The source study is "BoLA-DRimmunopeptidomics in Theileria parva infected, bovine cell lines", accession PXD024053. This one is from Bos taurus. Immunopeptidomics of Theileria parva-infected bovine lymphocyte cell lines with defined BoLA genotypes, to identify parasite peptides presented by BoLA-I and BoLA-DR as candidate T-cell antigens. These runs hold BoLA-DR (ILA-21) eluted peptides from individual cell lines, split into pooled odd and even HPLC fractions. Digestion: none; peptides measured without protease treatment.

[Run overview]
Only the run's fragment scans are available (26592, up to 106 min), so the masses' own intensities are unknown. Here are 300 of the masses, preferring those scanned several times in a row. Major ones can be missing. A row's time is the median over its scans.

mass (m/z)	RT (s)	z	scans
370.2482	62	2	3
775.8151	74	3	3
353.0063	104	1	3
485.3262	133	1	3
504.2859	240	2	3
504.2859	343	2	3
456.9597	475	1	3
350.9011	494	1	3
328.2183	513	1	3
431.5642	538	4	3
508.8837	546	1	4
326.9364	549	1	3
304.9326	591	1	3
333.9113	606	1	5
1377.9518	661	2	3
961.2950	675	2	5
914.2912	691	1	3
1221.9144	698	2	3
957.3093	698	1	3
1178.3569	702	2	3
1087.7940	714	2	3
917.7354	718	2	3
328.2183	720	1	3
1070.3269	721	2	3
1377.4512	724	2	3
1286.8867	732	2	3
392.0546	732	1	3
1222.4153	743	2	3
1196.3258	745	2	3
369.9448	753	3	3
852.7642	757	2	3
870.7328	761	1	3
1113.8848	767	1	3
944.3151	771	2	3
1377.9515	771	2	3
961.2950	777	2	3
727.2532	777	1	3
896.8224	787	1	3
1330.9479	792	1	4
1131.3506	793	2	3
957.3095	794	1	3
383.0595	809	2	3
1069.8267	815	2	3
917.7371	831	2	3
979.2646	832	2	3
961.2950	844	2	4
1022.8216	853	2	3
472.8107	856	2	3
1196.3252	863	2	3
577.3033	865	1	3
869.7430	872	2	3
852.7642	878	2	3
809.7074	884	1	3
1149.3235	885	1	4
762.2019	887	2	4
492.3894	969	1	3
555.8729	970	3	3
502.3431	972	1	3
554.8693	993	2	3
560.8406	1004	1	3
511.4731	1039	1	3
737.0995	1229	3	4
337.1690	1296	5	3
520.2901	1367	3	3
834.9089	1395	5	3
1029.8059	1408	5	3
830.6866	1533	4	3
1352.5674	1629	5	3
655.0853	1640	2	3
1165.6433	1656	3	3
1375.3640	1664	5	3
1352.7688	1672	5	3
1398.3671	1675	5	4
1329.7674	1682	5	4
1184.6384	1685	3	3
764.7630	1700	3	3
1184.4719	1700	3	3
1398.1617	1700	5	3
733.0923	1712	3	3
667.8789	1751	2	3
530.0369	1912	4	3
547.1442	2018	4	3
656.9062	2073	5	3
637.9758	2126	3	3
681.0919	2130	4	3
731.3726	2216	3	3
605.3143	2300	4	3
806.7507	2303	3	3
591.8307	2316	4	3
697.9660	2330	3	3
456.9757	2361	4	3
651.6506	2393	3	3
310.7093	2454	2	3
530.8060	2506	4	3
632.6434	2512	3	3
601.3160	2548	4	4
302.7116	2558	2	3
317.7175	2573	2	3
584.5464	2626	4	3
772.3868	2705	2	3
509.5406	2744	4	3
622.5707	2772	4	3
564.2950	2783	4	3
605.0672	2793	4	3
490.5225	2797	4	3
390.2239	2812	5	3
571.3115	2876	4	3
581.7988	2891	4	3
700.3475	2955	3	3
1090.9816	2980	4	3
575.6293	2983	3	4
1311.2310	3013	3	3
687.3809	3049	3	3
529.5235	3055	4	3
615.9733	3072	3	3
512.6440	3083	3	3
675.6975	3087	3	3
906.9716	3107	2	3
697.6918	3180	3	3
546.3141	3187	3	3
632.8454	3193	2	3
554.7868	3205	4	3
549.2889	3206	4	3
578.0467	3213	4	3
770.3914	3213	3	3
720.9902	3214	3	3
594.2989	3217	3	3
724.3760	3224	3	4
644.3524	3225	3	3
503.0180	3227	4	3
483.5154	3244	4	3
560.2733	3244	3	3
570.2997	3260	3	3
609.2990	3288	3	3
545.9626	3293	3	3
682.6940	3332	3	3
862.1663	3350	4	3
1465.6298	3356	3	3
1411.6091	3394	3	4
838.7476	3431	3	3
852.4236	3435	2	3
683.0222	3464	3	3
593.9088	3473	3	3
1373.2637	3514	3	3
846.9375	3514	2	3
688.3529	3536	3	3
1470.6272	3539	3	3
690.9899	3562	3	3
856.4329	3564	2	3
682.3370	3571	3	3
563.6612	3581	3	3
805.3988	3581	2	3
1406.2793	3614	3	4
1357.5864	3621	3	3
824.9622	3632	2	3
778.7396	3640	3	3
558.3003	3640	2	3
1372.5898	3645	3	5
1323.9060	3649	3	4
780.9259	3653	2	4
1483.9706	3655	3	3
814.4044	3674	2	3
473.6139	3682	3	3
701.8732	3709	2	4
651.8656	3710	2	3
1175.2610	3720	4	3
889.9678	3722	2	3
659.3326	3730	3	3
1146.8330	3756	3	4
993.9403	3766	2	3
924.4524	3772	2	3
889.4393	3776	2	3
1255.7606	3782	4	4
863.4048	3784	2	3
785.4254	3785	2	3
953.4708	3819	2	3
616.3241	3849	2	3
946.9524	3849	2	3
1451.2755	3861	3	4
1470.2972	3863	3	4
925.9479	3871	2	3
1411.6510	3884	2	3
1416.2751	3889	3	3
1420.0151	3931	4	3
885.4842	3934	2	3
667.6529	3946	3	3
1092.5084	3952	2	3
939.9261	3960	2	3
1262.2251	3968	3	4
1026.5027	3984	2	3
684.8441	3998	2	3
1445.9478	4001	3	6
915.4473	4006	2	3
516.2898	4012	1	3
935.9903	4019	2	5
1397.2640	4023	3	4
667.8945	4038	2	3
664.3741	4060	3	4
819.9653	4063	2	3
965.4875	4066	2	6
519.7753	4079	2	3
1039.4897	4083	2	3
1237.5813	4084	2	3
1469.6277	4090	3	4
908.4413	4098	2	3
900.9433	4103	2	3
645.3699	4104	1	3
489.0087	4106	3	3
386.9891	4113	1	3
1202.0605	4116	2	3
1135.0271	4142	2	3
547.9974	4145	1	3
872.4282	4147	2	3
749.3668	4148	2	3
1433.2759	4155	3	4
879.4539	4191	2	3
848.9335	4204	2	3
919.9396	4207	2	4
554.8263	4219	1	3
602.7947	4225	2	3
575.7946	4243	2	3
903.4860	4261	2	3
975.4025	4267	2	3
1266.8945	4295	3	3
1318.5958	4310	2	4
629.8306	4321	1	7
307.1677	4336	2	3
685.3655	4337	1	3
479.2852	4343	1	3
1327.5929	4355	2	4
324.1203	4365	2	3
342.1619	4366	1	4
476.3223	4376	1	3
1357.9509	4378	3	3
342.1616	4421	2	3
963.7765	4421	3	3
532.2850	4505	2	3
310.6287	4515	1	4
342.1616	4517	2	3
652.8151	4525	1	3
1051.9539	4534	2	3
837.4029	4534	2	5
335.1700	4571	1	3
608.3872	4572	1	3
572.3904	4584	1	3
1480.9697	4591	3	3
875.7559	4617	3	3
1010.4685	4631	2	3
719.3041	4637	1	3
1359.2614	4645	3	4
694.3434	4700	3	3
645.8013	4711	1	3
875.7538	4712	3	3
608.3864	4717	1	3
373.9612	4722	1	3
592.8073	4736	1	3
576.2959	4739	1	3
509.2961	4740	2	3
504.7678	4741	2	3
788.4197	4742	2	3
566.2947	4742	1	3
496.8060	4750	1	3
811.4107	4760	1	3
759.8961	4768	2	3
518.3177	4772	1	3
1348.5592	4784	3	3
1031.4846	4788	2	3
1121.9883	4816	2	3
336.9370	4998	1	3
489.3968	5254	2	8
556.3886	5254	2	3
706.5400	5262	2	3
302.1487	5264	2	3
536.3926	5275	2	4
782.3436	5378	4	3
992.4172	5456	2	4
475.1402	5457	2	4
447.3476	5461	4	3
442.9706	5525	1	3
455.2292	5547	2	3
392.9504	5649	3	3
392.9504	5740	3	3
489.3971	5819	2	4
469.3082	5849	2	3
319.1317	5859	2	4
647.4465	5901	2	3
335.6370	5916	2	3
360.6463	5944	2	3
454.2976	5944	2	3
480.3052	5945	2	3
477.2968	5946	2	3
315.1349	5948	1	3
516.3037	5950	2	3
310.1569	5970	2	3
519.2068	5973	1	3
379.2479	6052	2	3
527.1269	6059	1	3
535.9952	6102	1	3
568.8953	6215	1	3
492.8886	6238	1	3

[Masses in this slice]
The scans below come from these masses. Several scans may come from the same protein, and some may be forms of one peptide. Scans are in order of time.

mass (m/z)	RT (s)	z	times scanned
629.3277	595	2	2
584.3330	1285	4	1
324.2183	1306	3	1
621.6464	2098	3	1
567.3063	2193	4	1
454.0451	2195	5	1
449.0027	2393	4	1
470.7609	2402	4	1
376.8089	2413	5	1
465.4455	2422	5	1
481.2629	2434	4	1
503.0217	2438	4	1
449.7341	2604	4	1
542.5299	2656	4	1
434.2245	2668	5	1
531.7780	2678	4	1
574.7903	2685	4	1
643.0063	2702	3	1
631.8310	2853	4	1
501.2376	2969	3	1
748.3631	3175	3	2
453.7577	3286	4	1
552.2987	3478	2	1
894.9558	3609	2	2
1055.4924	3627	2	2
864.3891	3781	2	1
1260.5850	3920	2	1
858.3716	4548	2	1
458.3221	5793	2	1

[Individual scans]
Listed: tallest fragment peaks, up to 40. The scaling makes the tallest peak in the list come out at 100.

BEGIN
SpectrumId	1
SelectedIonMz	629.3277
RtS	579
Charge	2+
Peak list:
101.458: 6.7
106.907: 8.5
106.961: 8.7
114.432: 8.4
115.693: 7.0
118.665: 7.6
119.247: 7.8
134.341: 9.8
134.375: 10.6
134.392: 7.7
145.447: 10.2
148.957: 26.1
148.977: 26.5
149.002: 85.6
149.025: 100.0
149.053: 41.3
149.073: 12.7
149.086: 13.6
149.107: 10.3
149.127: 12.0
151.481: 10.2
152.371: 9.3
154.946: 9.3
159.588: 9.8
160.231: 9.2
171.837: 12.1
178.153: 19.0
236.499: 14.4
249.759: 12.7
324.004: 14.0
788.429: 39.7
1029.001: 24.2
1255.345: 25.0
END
Shortlist: no peptide assigned

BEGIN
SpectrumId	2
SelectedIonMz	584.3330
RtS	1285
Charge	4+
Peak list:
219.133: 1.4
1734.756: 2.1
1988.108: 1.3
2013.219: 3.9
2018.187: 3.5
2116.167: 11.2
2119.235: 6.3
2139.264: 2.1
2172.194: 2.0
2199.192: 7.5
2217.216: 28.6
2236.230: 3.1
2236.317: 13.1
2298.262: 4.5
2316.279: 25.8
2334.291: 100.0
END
Shortlist: unknown

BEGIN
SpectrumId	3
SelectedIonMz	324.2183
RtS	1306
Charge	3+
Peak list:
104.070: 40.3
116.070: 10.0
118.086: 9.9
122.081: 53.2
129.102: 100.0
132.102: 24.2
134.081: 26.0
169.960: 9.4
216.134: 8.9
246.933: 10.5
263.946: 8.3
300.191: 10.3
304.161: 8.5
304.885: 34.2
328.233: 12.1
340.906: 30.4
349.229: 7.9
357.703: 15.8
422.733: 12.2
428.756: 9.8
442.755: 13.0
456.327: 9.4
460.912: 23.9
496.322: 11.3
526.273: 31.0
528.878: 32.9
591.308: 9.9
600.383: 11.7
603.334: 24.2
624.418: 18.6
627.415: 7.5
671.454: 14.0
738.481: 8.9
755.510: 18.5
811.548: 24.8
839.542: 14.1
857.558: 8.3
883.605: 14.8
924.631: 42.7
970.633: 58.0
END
Shortlist:
* SKKAKKPAL [90%]
What each peak is: 132.102 = y1+, 300.191 = y3+, 627.415 = y6+, 755.510 = y7+, 883.605 = y8+, 216.134 = b2+, 671.454 = b6+, 839.542 = b8+, 738.481 = y7-NH3+, 811.548 = a8+, 970.633 = precursor+

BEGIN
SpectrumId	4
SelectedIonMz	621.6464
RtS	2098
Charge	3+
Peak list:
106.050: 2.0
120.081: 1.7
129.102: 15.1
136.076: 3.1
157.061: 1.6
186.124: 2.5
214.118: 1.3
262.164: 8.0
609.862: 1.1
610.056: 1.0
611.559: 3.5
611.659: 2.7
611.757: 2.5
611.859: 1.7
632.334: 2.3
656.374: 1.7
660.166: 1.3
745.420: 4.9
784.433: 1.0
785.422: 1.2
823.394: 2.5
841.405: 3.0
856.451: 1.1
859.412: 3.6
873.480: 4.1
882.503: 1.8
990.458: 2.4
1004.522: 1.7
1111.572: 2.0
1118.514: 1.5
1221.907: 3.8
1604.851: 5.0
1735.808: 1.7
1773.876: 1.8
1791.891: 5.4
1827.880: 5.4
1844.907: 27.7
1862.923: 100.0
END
Shortlist:
* EEERITTMQLEREKA [90%]
What each peak is: 632.334 = y5+, 745.420 = y6+, 873.480 = y7+, 1004.522 = y8+, 1604.851 = y13+, 859.412 = b7+, 990.458 = b8+, 1118.514 = b9+, 823.394 = b13++, 1773.876 = b14+, 856.451 = y7-NH3+, 841.405 = b7-H2O+, 1862.923 = precursor+

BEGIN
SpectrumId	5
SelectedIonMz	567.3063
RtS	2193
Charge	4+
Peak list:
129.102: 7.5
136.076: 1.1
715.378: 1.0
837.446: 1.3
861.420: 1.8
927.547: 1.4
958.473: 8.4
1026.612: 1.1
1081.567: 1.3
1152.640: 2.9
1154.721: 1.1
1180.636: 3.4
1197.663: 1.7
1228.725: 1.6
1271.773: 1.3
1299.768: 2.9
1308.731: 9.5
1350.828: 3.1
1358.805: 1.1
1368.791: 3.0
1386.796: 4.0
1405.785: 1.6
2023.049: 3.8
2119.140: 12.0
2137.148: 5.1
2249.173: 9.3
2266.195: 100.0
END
Shortlist:
* SRPGPWRPFVKPGGWREKE [90%]
What each peak is: 861.420 = y7+, 958.473 = y8+, 715.378 = y12++, 2023.049 = y17+, 837.446 = b7+, 1081.567 = b9+, 1180.636 = b10+, 1308.731 = b11+, 1405.785 = b12+, 2119.140 = b18+, 1152.640 = a10+, 2266.195 = precursor+

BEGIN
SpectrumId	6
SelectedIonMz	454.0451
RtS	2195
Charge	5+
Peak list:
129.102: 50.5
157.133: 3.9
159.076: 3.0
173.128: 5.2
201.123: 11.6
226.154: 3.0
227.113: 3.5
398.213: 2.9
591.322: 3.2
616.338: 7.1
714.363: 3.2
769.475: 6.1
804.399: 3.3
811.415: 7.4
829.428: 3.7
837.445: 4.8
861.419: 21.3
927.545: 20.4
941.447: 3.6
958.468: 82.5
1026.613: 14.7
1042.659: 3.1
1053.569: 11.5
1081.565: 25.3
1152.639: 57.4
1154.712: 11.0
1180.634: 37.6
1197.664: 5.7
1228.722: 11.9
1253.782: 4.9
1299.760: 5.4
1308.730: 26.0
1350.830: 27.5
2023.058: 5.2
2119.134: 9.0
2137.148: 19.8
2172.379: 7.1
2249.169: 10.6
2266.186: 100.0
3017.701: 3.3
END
The same neutral mass as scan 5, at another charge and at about the same time. Shared peaks include that scan's b7+, b9+, b10+, b11+, b18+, y7+, y8+ and y17+.
Shortlist:
* SRPGPWRPFVKPGGWREKE [99%]
What each peak is: 804.399 = y6+, 861.419 = y7+, 958.468 = y8+, 591.322 = y14+++, 2023.058 = y17+, 398.213 = b4+, 837.445 = b7+, 1081.565 = b9+, 1180.634 = b10+, 1308.730 = b11+, 2119.134 = b18+, 941.447 = y8-NH3+, 227.113 = b2-NH3+, 1053.569 = a9+, 1152.639 = a10+, 2266.186 = precursor+

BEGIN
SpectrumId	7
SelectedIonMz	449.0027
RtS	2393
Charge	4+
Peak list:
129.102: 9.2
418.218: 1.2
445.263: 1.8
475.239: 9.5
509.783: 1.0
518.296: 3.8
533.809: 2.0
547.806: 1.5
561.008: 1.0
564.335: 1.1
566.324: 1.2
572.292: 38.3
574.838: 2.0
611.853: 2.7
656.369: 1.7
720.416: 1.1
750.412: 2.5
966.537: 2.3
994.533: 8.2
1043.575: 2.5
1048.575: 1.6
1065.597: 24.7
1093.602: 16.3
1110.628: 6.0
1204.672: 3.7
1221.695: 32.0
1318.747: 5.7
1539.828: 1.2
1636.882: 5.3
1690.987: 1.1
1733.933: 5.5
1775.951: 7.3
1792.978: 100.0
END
Shortlist:
* RPGPWRPFVKPGGWR [99%]
What each peak is: 418.218 = y3+, 475.239 = y4+, 572.292 = y5+, 1043.575 = y9+, 1539.828 = y13+, 1636.882 = y14+, 750.412 = b6+, 994.533 = b8+, 1093.602 = b9+, 1221.695 = b10+, 1318.747 = b11+, 1204.672 = b10-NH3+, 966.537 = a8+, 1792.978 = precursor+

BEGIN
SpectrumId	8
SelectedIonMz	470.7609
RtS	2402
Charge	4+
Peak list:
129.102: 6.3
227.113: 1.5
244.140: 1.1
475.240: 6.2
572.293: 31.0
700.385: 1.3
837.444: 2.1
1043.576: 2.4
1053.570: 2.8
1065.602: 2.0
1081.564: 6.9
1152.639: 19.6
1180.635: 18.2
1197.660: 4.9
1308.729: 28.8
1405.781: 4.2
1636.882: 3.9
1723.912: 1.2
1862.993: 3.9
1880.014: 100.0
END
Against scan 7, this peptide measures about 87.03 Da heavier. The peaks in common include that scan's y4+, y5+, y9+ and y14+. Moved by the same mass: that scan's b6+ to 837.444 (b7+ here), b8+ to 1081.564 (b9+ here), b9+ to 1180.635 (b10+ here), b10+ to 1308.729 (b11+ here), b11+ to 1405.781 (b12+ here).
Shortlist:
* SRPGPWRPFVKPGGWR [90%]
What each peak is: 475.240 = y4+, 572.293 = y5+, 700.385 = y6+, 1043.576 = y9+, 1636.882 = y14+, 244.140 = b2+, 837.444 = b7+, 1081.564 = b9+, 1180.635 = b10+, 1308.729 = b11+, 1405.781 = b12+, 227.113 = b2-NH3+, 1053.570 = a9+, 1152.639 = a10+, 1880.014 = precursor+

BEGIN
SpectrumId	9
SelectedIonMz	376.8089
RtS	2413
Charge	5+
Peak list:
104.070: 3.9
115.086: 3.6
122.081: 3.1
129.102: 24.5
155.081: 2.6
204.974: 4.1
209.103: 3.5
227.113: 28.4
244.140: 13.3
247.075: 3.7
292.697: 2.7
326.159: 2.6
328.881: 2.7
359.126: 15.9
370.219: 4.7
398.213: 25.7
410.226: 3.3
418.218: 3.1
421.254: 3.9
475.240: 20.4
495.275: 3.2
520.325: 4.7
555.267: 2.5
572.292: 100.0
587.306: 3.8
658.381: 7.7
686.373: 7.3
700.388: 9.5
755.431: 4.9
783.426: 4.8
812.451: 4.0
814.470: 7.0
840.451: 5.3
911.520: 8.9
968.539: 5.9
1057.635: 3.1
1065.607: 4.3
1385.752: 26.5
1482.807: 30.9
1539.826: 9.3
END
Same neutral mass as scan 8, in a different charge state and at about the same time. Shared peaks include scan 8's b2+, y4+, y5+ and y6+.
Shortlist:
* SRPGPWRPFVKPGGWR [99%]
What each peak is: 418.218 = y3+, 475.240 = y4+, 572.292 = y5+, 700.388 = y6+, 1385.752 = y11+, 1482.807 = y12+, 1539.826 = y13+, 244.140 = b2+, 398.213 = b4+, 555.267 = y5-NH3+, 227.113 = b2-NH3+, 370.219 = a4+, 155.081 = PG internal, 587.306 = WRPF internal, 783.426 = PWRPFV internal

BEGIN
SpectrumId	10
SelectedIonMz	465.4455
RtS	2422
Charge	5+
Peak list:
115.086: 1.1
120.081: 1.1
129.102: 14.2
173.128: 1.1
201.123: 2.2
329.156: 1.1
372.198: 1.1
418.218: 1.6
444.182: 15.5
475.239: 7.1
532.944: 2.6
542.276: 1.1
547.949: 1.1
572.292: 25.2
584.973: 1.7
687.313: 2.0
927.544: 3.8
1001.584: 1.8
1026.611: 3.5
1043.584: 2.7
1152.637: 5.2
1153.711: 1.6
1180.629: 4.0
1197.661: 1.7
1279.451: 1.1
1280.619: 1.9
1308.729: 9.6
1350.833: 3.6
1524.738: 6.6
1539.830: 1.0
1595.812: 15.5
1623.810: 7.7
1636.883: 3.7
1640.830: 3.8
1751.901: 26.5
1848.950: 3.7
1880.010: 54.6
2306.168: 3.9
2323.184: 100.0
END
Compared with scan 8, this peptide measures about 443.18 Da heavier. Shared peaks include that scan's y4+, y5+, y9+ and y14+. Shifted by that mass: scan 8's b2+ to 687.313 (b6+ here), b7+ to 1280.619 (b11+ here), b9+ to 1524.738 (b13+ here), b10+ to 1623.810 (b14+ here), b11+ to 1751.901 (b15+ here).
Shortlist:
* RGDDSRPGPWRPFVKPGGWR [99%]
What each peak is: 418.218 = y3+, 475.239 = y4+, 572.292 = y5+, 1043.584 = y9+, 1539.830 = y13+, 1636.883 = y14+, 1880.010 = y16+, 329.156 = b3+, 444.182 = b4+, 687.313 = b6+, 1280.619 = b11+, 1524.738 = b13+, 1623.810 = b14+, 1751.901 = b15+, 1848.950 = b16+, 1595.812 = a14+, 2323.184 = precursor+, 120.081 = immonium F

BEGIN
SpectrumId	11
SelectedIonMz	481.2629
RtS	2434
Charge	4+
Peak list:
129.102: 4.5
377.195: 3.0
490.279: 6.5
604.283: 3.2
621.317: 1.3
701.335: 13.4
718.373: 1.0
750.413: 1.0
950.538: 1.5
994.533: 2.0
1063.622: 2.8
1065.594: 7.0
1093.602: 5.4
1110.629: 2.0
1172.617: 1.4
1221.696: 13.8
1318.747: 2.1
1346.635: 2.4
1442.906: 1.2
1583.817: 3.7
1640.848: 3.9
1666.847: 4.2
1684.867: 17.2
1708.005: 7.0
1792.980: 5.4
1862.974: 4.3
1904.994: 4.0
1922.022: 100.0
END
Against scan 7, this peptide measures about 129.04 Da heavier. The peaks in common include scan 7's b6+, b8+, b9+, b10+ and b11+. Shifted by that mass: scan 7's y4+ to 604.283 (y5+ here), y5+ to 701.335 (y6+ here), y9+ to 1172.617 (y10+ here).
Shortlist:
* RPGPWRPFVKPGGWRE [90%]
What each peak is: 604.283 = y5+, 701.335 = y6+, 1172.617 = y10+, 750.413 = b6+, 994.533 = b8+, 1093.602 = b9+, 1221.696 = b10+, 1318.747 = b11+, 1922.022 = precursor+
Probable second peptide in the scan: LPKPAKPMSQM(ox)RMATPMLMRA, 5+, precursor 481.25. Ions: 377.195 = y3+, 490.279 = y4+, 621.317 = y5+, 718.373 = y6+, 1583.817 = b14+, 1684.867 = b15+

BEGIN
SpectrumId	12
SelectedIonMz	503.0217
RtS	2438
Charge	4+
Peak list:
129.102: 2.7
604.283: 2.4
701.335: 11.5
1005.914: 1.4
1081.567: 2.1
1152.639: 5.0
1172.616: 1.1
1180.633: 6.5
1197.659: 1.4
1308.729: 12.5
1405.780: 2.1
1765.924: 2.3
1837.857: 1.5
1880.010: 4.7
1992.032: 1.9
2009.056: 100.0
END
Against scan 11, this peptide measures about 87.04 Da heavier. Shared peaks include scan 11's y5+, y6+ and y10+. Moved by the same mass: scan 11's b8+ to 1081.567 (b9+ here), b9+ to 1180.633 (b10+ here), b10+ to 1308.729 (b11+ here), b11+ to 1405.780 (b12+ here).
Shortlist:
* SRPGPWRPFVKPGGWRE [90%]
What each peak is: 604.283 = y5+, 701.335 = y6+, 1172.616 = y10+, 1765.924 = y15+, 1081.567 = b9+, 1180.633 = b10+, 1308.729 = b11+, 1405.780 = b12+, 1152.639 = a10+, 2009.056 = precursor+

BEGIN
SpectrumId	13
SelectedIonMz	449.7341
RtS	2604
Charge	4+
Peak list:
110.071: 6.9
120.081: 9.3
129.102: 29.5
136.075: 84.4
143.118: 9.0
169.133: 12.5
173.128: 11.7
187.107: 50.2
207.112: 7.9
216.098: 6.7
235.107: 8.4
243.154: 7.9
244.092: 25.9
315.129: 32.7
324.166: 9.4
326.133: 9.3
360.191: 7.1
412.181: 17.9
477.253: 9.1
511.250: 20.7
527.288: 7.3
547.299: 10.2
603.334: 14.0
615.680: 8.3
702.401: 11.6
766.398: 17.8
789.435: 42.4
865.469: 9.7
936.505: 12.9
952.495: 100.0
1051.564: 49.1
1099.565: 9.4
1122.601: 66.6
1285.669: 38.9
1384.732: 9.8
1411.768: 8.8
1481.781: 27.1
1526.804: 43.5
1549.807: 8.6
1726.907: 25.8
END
Shortlist:
* NEAPVYAVYSKIHHPA [99%]
What each peak is: 187.107 = y2+, 324.166 = y3+, 702.401 = y6+, 789.435 = y7+, 952.495 = y8+, 1051.564 = y9+, 1122.601 = y10+, 1285.669 = y11+, 1384.732 = y12+, 1481.781 = y13+, 244.092 = b2+, 315.129 = b3+, 412.181 = b4+, 511.250 = b5+, 216.098 = a2+, 207.112 = YA-CO internal, 235.107 = YA internal, 360.191 = PVY internal, 110.071 = immonium H, 136.075 = immonium Y

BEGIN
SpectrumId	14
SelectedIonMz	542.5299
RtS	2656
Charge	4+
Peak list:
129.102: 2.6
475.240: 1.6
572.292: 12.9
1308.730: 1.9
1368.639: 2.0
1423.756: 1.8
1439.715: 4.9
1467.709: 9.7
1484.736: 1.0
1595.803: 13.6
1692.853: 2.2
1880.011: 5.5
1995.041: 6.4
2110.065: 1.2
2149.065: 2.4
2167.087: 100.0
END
Relative to scan 10, this peptide measures about 156.10 Da lighter. Recurring here: that scan's y4+, y5+ and y16+. Shifted by that mass: that scan's b13+ to 1368.639 (b12+ here), b14+ to 1467.709 (b13+ here), b15+ to 1595.803 (b14+ here), b16+ to 1692.853 (b15+ here).
Shortlist:
* GDDSRPGPWRPFVKPGGWR [90%]
What each peak is: 475.240 = y4+, 572.292 = y5+, 1880.011 = y16+, 1995.041 = y17+, 2110.065 = y18+, 1368.639 = b12+, 1467.709 = b13+, 1595.803 = b14+, 1692.853 = b15+, 1439.715 = a13+, 2167.087 = precursor+

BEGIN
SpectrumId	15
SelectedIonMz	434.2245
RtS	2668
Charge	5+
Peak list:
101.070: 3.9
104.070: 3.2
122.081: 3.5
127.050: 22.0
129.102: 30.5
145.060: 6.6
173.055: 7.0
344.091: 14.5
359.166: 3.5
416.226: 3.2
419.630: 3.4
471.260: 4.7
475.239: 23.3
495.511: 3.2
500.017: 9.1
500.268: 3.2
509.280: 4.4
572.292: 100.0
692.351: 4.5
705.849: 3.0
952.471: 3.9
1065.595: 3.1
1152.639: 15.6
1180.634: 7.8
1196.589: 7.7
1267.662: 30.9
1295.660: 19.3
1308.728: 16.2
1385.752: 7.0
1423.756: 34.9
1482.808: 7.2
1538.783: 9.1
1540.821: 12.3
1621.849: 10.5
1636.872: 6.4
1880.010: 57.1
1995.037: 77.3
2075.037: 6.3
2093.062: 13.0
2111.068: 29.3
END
The same neutral mass as scan 14, in a different charge state and at about the same time. The peaks in common include that scan's y4+, y5+, y16+ and y17+.
Shortlist:
* GDDSRPGPWRPFVKPGGWR [90%]
What each peak is: 475.239 = y4+, 572.292 = y5+, 1385.752 = y11+, 1482.808 = y12+, 1636.872 = y14+, 1880.010 = y16+, 1995.037 = y17+, 173.055 = b2+, 145.060 = a2+, 359.166 = DSR internal

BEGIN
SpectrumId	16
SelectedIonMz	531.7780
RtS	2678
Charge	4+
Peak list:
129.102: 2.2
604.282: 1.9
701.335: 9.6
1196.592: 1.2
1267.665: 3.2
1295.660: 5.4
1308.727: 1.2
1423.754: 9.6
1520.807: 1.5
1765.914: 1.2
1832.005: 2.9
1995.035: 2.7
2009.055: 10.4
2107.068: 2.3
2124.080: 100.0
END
Relative to scan 12, this peptide measures about 115.03 Da heavier. Shared peaks include that scan's y5+, y6+ and y15+. Shifted by that mass: that scan's b9+ to 1196.592 (b10+ here), b10+ to 1295.660 (b11+ here), b11+ to 1423.754 (b12+ here), b12+ to 1520.807 (b13+ here).
Shortlist:
* DSRPGPWRPFVKPGGWRE [90%]
What each peak is: 604.282 = y5+, 701.335 = y6+, 1765.914 = y15+, 2009.055 = y17+, 1196.592 = b10+, 1295.660 = b11+, 1423.754 = b12+, 1520.807 = b13+, 1267.665 = a11+, 2124.080 = precursor+

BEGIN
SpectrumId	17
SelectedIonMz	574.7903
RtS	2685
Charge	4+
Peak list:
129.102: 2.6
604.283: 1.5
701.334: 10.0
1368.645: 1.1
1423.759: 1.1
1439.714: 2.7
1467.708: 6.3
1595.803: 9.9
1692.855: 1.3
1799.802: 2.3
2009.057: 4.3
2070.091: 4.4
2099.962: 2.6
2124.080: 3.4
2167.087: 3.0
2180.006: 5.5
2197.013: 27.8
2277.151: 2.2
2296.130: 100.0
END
Compared with scan 14, this peptide measures about 129.04 Da heavier. The peaks in common include scan 14's b12+, b13+, b14+ and b15+. Moved by the same mass: that scan's y4+ to 604.283 (y5+ here), y5+ to 701.334 (y6+ here), y16+ to 2009.057 (y17+ here), y17+ to 2124.080 (y18+ here).
Shortlist:
* GDDSRPGPWRPFVKPGGWRE [90%]
What each peak is: 604.283 = y5+, 701.334 = y6+, 2009.057 = y17+, 2124.080 = y18+, 1368.645 = b12+, 1467.708 = b13+, 1595.803 = b14+, 1692.855 = b15+, 1439.714 = a13+, 2296.130 = precursor+

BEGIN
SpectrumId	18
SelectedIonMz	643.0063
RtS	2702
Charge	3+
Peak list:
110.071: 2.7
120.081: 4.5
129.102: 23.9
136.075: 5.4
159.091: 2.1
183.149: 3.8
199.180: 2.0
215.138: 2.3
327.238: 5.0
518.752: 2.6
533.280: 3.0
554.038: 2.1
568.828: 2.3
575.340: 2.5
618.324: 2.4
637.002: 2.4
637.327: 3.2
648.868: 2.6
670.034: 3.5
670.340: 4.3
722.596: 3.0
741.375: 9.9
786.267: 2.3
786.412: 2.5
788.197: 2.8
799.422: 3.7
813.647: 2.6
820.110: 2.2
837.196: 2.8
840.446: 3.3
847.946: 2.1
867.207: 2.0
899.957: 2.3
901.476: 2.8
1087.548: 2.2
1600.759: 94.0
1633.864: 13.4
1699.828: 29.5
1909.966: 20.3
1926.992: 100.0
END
Shortlist:
* KVVPQGEYWVAHRNPF [99%]
What each peak is: 533.280 = y4+, 670.340 = y5+, 741.375 = y6+, 840.446 = y7+, 1600.759 = y13+, 1699.828 = y14+, 899.957 = y15++, 327.238 = b3+, 901.476 = b8+, 1087.548 = b9+, 637.002 = precursor-H2O+++, 637.327 = precursor-NH3+++, 1926.992 = precursor+, 110.071 = immonium H, 120.081 = immonium F, 136.075 = immonium Y, 159.091 = immonium W

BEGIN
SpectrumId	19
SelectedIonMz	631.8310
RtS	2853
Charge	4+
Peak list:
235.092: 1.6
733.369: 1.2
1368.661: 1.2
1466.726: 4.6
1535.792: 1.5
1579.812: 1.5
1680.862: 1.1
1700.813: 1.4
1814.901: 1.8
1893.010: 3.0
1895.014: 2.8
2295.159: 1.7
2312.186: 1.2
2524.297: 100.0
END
Shortlist:
* RRDSDIFVPYGRLEPREGPAPP [60%]
* anything else [40%]
What each peak is: 1535.792 = y14+, 1895.014 = y17+, 2312.186 = b20+, 2295.159 = b20-NH3+, 2524.297 = precursor+

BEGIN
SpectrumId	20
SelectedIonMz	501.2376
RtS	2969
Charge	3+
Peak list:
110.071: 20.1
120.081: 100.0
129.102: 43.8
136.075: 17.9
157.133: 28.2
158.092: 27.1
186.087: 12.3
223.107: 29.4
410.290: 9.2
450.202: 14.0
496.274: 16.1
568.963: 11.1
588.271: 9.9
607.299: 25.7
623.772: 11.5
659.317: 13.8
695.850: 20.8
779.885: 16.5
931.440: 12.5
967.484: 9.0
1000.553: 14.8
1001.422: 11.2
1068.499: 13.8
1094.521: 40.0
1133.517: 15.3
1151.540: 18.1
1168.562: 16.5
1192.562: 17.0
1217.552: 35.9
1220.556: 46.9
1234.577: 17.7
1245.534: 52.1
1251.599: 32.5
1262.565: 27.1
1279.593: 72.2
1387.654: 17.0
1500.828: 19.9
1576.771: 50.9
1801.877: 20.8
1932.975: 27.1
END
Shortlist:
* NATFHIWHSGQFG [95%]
What each peak is: 223.107 = y2+, 931.440 = y8+, 1068.499 = y9+, 1387.654 = y12+, 186.087 = b2+, 1094.521 = b9+, 1151.540 = b10+, 1279.593 = b11+, 1133.517 = b10-H2O+, 1262.565 = b11-NH3+, 158.092 = a2+, 1251.599 = a11+, 110.071 = immonium H, 120.081 = immonium F

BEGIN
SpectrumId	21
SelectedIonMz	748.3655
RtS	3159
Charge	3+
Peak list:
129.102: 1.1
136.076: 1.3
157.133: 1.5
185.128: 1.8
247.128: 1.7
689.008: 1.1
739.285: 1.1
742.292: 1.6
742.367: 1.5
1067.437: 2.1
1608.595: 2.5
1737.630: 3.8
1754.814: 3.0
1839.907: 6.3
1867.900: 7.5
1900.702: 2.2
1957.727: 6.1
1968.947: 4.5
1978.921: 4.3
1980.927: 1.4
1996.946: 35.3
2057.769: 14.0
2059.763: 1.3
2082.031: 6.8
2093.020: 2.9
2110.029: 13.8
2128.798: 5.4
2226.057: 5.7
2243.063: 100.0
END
Shortlist:
* (pyro)-QYQREYSEFKRQQLELD [90%]
What each peak is: 247.128 = y2+, 1067.437 = b8+, 1754.814 = b13+, 1867.900 = b14+, 1996.946 = b15+, 2110.029 = b16+, 1978.921 = b15-H2O+, 2093.020 = b16-NH3+, 1839.907 = a14+, 1968.947 = a15+, 2082.031 = a16+, 2243.063 = precursor+, 136.076 = immonium Y

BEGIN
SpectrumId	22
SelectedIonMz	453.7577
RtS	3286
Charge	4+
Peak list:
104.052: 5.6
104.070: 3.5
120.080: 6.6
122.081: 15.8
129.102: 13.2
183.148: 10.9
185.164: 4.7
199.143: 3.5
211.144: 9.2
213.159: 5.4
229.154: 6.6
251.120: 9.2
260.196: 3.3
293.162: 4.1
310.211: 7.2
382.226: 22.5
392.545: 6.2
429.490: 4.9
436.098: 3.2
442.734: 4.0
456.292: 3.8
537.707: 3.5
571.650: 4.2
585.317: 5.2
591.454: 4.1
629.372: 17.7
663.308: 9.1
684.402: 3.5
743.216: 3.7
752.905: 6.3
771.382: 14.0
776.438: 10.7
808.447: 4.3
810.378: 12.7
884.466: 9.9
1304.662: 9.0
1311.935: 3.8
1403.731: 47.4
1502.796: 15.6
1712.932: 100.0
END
Shortlist:
* VPLVVEYKIADMGHLK [99%]
What each peak is: 260.196 = y2+, 585.317 = y5+, 293.162 = y5++, 771.382 = y7+, 884.466 = y8+, 442.734 = y8++, 392.545 = y10+++, 1304.662 = y11+, 1403.731 = y12+, 1502.796 = y13+, 808.447 = y14++, 1712.932 = y15+, 571.650 = y15+++, 310.211 = b3+, 129.102 = y1-H2O+, 183.148 = PL-CO internal, 185.164 = LV-CO internal, 199.143 = VV internal, 211.144 = PL internal, 213.159 = LV internal, 104.052 = immonium M

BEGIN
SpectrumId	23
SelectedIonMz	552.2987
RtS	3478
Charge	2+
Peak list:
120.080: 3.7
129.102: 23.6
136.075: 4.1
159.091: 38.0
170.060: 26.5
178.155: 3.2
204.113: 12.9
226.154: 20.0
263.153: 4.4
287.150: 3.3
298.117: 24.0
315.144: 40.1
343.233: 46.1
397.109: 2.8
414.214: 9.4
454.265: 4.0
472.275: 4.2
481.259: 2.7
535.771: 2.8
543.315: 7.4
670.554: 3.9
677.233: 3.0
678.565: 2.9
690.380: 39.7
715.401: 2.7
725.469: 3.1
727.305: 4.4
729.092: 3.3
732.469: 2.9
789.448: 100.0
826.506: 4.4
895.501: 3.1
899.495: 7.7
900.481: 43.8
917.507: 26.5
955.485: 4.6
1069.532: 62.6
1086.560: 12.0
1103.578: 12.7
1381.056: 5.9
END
Shortlist:
* WQVFAEPKV [99%]
What each peak is: 343.233 = y3+, 472.275 = y4+, 543.315 = y5+, 690.380 = y6+, 789.448 = y7+, 917.507 = y8+, 315.144 = b2+, 414.214 = b3+, 454.265 = y4-H2O+, 263.153 = y5-H2O++, 899.495 = y8-H2O+, 900.481 = y8-NH3+, 298.117 = b2-NH3+, 287.150 = a2+, 1103.578 = precursor+, 226.154 = PK internal, 120.080 = immonium F, 159.091 = immonium W

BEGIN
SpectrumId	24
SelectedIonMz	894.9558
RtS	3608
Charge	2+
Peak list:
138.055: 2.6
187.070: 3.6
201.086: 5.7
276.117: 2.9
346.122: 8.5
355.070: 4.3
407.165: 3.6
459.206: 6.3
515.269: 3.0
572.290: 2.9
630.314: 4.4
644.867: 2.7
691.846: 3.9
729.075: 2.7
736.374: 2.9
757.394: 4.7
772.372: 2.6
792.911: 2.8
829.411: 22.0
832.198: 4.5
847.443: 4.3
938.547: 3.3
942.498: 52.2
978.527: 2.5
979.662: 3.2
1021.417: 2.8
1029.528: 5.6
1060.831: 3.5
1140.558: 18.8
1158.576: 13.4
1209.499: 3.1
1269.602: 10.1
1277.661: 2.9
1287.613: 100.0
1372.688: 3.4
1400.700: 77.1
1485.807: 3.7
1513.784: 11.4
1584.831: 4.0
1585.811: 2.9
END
Shortlist:
* RNTEQSIISEELIAEG [99%]
What each peak is: 276.117 = y3+, 829.411 = b7+, 942.498 = b8+, 1029.528 = b9+, 515.269 = b9++, 1158.576 = b10+, 1287.613 = b11+, 1400.700 = b12+, 1513.784 = b13+, 757.394 = b13++, 1584.831 = b14+, 792.911 = b14++, 187.070 = y2-H2O+, 1140.558 = b10-H2O+, 1269.602 = b11-H2O+, 691.846 = b12-H2O++, 201.086 = AE internal, 346.122 = SEE internal, 459.206 = ISEE internal

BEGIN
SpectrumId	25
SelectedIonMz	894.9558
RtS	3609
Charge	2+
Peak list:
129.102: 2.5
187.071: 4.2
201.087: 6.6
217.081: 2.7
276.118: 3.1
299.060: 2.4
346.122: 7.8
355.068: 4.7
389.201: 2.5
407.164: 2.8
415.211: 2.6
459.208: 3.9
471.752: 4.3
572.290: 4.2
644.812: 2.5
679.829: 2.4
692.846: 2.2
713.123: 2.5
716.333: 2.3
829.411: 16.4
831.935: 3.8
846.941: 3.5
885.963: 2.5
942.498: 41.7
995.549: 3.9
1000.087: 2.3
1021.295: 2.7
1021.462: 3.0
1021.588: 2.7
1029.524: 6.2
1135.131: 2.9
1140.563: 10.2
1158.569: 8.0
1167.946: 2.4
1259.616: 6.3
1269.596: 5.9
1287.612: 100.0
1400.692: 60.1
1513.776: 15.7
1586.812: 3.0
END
Same precursor as scan 24 and at about the same time. Shared peaks include that scan's b7+, b8+, b9+, b10+, b11+, b12+, b13+ and y3+.
Shortlist:
* RNTEQSIISEELIAEG [99%]
What each peak is: 276.118 = y3+, 389.201 = y4+, 716.333 = b6+, 829.411 = b7+, 942.498 = b8+, 471.752 = b8++, 1029.524 = b9+, 1158.569 = b10+, 1287.612 = b11+, 1400.692 = b12+, 1513.776 = b13+, 187.071 = y2-H2O+, 1140.563 = b10-H2O+, 1269.596 = b11-H2O+, 1259.616 = a11+, 201.087 = AE internal, 217.081 = SE internal, 346.122 = SEE internal, 459.208 = ISEE internal

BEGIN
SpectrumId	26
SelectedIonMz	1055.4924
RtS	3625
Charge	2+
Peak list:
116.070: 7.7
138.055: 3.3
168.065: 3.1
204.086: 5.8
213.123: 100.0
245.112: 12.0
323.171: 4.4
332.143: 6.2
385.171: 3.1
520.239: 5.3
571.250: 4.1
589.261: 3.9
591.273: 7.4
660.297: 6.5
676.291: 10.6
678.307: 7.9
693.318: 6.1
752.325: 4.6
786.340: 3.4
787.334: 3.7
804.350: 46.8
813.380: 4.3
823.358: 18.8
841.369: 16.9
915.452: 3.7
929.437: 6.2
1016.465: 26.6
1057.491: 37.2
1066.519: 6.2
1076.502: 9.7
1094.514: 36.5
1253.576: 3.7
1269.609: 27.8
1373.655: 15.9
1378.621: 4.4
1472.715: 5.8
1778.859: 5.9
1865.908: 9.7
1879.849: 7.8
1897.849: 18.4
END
Shortlist:
* PSTAYASYPGVPADTYQQPP [90%]
What each peak is: 116.070 = y1+, 213.123 = y2+, 1016.465 = y9+, 1269.609 = y12+, 520.239 = b5+, 591.273 = b6+, 678.307 = b7+, 841.369 = b8+, 1094.514 = b11+, 1897.849 = b18+, 323.171 = y3-H2O+, 660.297 = b7-H2O+, 823.358 = b8-H2O+, 1076.502 = b11-H2O+, 1879.849 = b18-H2O+, 813.380 = a8+, 1066.519 = a11+, 385.171 = PADT internal, 676.291 = PADTYQ internal

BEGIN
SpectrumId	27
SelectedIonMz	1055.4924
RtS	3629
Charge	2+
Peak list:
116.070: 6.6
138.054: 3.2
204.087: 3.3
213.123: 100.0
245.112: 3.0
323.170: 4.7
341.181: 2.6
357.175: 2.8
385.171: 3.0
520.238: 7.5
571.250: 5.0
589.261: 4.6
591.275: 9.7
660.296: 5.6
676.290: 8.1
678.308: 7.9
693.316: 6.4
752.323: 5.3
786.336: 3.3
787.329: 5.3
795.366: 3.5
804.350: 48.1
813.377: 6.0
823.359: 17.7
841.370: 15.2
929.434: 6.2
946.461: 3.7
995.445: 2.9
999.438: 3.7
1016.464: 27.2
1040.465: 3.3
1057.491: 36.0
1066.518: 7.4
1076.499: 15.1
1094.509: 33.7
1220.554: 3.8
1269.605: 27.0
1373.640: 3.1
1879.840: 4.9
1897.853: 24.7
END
Same precursor as scan 26 and at about the same time. Shared peaks include that scan's b7+, b8+, b11+, b18+, y1+, y2+, y9+ and y12+.
Shortlist:
* PSTAYASYPGVPADTYQQPP [99%]
What each peak is: 116.070 = y1+, 213.123 = y2+, 341.181 = y3+, 1016.464 = y9+, 1269.605 = y12+, 357.175 = b4+, 520.238 = b5+, 591.275 = b6+, 678.308 = b7+, 841.370 = b8+, 995.445 = b10+, 1094.509 = b11+, 1897.853 = b18+, 323.170 = y3-H2O+, 999.438 = y9-NH3+, 660.296 = b7-H2O+, 823.359 = b8-H2O+, 1076.499 = b11-H2O+, 1879.840 = b18-H2O+, 813.377 = a8+, 1066.518 = a11+, 385.171 = PADT internal, 676.290 = PADTYQ internal

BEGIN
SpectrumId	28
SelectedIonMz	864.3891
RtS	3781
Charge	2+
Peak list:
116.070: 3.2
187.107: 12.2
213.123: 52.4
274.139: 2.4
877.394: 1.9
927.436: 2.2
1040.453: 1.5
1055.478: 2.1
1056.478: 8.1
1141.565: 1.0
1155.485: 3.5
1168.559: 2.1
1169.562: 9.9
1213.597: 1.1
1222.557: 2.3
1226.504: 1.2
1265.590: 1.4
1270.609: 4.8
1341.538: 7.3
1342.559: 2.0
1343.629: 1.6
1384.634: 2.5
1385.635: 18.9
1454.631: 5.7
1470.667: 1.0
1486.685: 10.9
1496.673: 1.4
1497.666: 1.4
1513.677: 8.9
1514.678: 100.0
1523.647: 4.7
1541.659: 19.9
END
Shortlist:
* ENRFSGWYDADLSPA [99%]
What each peak is: 187.107 = y2+, 274.139 = y3+, 877.394 = b7+, 1040.453 = b8+, 1155.485 = b9+, 1226.504 = b10+, 1341.538 = b11+, 1454.631 = b12+, 1541.659 = b13+, 1523.647 = b13-H2O+
Probable second peptide in the scan: GDSSIRYFEITDEPP, 2+, precursor 863.40. Ions: 116.070 = y1+, 213.123 = y2+, 1055.478 = b9+, 1168.559 = b10+, 1384.634 = b12+, 1513.677 = b13+

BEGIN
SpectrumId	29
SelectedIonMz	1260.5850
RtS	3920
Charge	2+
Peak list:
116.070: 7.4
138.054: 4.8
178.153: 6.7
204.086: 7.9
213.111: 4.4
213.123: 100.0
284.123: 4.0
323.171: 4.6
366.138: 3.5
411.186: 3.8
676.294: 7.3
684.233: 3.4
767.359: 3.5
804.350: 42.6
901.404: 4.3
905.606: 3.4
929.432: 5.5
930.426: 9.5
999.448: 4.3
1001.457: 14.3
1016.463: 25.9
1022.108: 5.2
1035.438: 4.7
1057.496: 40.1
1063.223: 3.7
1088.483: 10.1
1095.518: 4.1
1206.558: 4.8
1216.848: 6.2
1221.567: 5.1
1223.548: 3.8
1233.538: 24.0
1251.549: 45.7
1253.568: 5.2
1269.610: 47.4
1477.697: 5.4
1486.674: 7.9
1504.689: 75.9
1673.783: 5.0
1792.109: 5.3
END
Relative to scan 26, this peptide measures about 410.19 Da heavier. The peaks in common include that scan's y1+, y2+, y9+ and y12+. Moved by the same mass: that scan's b5+ to 930.426 (b9+ here), b6+ to 1001.457 (b10+ here), b7+ to 1088.483 (b11+ here), b8+ to 1251.549 (b12+ here), b11+ to 1504.689 (b15+ here).
Shortlist:
* PTPDPSTAYASYPGVPADTYQQPP [90%]
What each peak is: 116.070 = y1+, 213.123 = y2+, 1016.463 = y9+, 1269.610 = y12+, 411.186 = b4+, 767.359 = b8+, 930.426 = b9+, 1001.457 = b10+, 1088.483 = b11+, 1251.549 = b12+, 1504.689 = b15+, 323.171 = y3-H2O+, 901.404 = y8-H2O+, 999.448 = y9-NH3+, 1233.538 = b12-H2O+, 1486.674 = b15-H2O+, 1223.548 = a12+, 284.123 = PAD internal, 676.294 = PADTYQ internal

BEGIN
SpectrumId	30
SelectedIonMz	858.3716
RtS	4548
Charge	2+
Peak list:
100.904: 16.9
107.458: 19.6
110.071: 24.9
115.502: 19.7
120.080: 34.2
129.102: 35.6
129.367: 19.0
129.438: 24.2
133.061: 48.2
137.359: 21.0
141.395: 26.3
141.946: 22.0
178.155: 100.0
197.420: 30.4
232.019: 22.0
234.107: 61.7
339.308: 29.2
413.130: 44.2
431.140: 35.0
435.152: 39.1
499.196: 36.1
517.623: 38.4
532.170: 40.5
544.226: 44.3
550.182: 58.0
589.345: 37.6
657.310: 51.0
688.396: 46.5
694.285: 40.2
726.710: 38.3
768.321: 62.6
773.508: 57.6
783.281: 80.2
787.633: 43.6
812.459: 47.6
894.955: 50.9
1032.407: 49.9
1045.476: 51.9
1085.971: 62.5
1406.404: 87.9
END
Shortlist:
* EEGDIIYITDMSDTN [90%]
What each peak is: 133.061 = y1+, 234.107 = y2+, 783.281 = y7+, 431.140 = b4+, 544.226 = b5+, 657.310 = b6+, 550.182 = y5-NH3+, 413.130 = b4-H2O+, 435.152 = TDMS internal

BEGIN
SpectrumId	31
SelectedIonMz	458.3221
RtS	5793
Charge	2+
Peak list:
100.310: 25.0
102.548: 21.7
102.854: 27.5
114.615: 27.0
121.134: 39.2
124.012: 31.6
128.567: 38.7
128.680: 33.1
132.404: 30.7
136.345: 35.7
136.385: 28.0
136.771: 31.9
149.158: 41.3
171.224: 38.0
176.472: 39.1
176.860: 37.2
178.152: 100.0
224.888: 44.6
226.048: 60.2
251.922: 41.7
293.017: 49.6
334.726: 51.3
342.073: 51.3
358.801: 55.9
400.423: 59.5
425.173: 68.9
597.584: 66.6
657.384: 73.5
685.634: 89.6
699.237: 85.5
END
Shortlist: no peptide assigned

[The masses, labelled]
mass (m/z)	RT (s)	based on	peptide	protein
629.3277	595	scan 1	unknown	-
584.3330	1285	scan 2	unknown	-
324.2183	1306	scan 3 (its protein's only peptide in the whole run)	SKKAKKPAL	EEF1B (rests on one peptide)
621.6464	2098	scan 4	EEERITTMQLEREKA	EIF3A
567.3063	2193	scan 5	SRPGPWRPFVKPGGWREKE	EIF3A
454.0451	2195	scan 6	SRPGPWRPFVKPGGWREKE	EIF3A
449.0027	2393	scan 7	RPGPWRPFVKPGGWR	EIF3A
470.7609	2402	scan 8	SRPGPWRPFVKPGGWR	EIF3A
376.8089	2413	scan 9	SRPGPWRPFVKPGGWR	EIF3A
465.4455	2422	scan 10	RGDDSRPGPWRPFVKPGGWR	EIF3A
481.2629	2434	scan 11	RPGPWRPFVKPGGWRE	EIF3A
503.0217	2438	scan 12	SRPGPWRPFVKPGGWRE	EIF3A
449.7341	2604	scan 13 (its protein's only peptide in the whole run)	NEAPVYAVYSKIHHPA	STAM2 (rests on one peptide)
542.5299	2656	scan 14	GDDSRPGPWRPFVKPGGWR	EIF3A
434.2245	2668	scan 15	GDDSRPGPWRPFVKPGGWR	EIF3A
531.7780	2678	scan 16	DSRPGPWRPFVKPGGWRE	EIF3A
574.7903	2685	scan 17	GDDSRPGPWRPFVKPGGWRE	EIF3A
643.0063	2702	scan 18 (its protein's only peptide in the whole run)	KVVPQGEYWVAHRNPF	CD72 (rests on one peptide)
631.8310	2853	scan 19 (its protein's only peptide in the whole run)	RRDSDIFVPYGRLEPREGPAPP (uncertain)	FUT7, if the peptide is right (rests on one peptide)
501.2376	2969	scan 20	NATFHIWHSGQFG	BECN1
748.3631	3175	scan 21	(pyro)-QYQREYSEFKRQQLELD	BECN1
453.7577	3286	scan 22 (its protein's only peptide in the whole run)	VPLVVEYKIADMGHLK	PCNA (rests on one peptide)
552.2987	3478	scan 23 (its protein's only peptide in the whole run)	WQVFAEPKV	NDUFA11 (rests on one peptide)
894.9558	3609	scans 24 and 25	RNTEQSIISEELIAEG	NUDT5
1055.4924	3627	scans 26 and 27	PSTAYASYPGVPADTYQQPP	SYNGR2
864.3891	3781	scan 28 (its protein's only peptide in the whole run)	ENRFSGWYDADLSPA	PGAM1 (rests on one peptide)
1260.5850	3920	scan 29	PTPDPSTAYASYPGVPADTYQQPP	SYNGR2
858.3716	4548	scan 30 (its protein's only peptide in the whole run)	EEGDIIYITDMSDTN	OSTF1 (rests on one peptide)
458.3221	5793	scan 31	unknown	-

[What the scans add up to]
- Scans 4, 5, 6, 7, 8, 9, 10, 11, 12, 14, 15, 16 and 17: 10 peptides of Eukaryotic translation initiation factor 3 subunit A (EIF3A, A0AAA9S6A7). These scans cover residues 729-743 and 1139-1161 of its 1411 residues.
- Scans 20 and 21: 2 peptides of Beclin-1 (BECN1, Q4A1L4). These scans cover residues 226-242 and 269-281 of its 448 residues.
- Scans 26, 27 and 29: 2 peptides of Synaptogyrin-2 (SYNGR2, A7E3W5). These scans cover residues 184-207 of its 224 residues.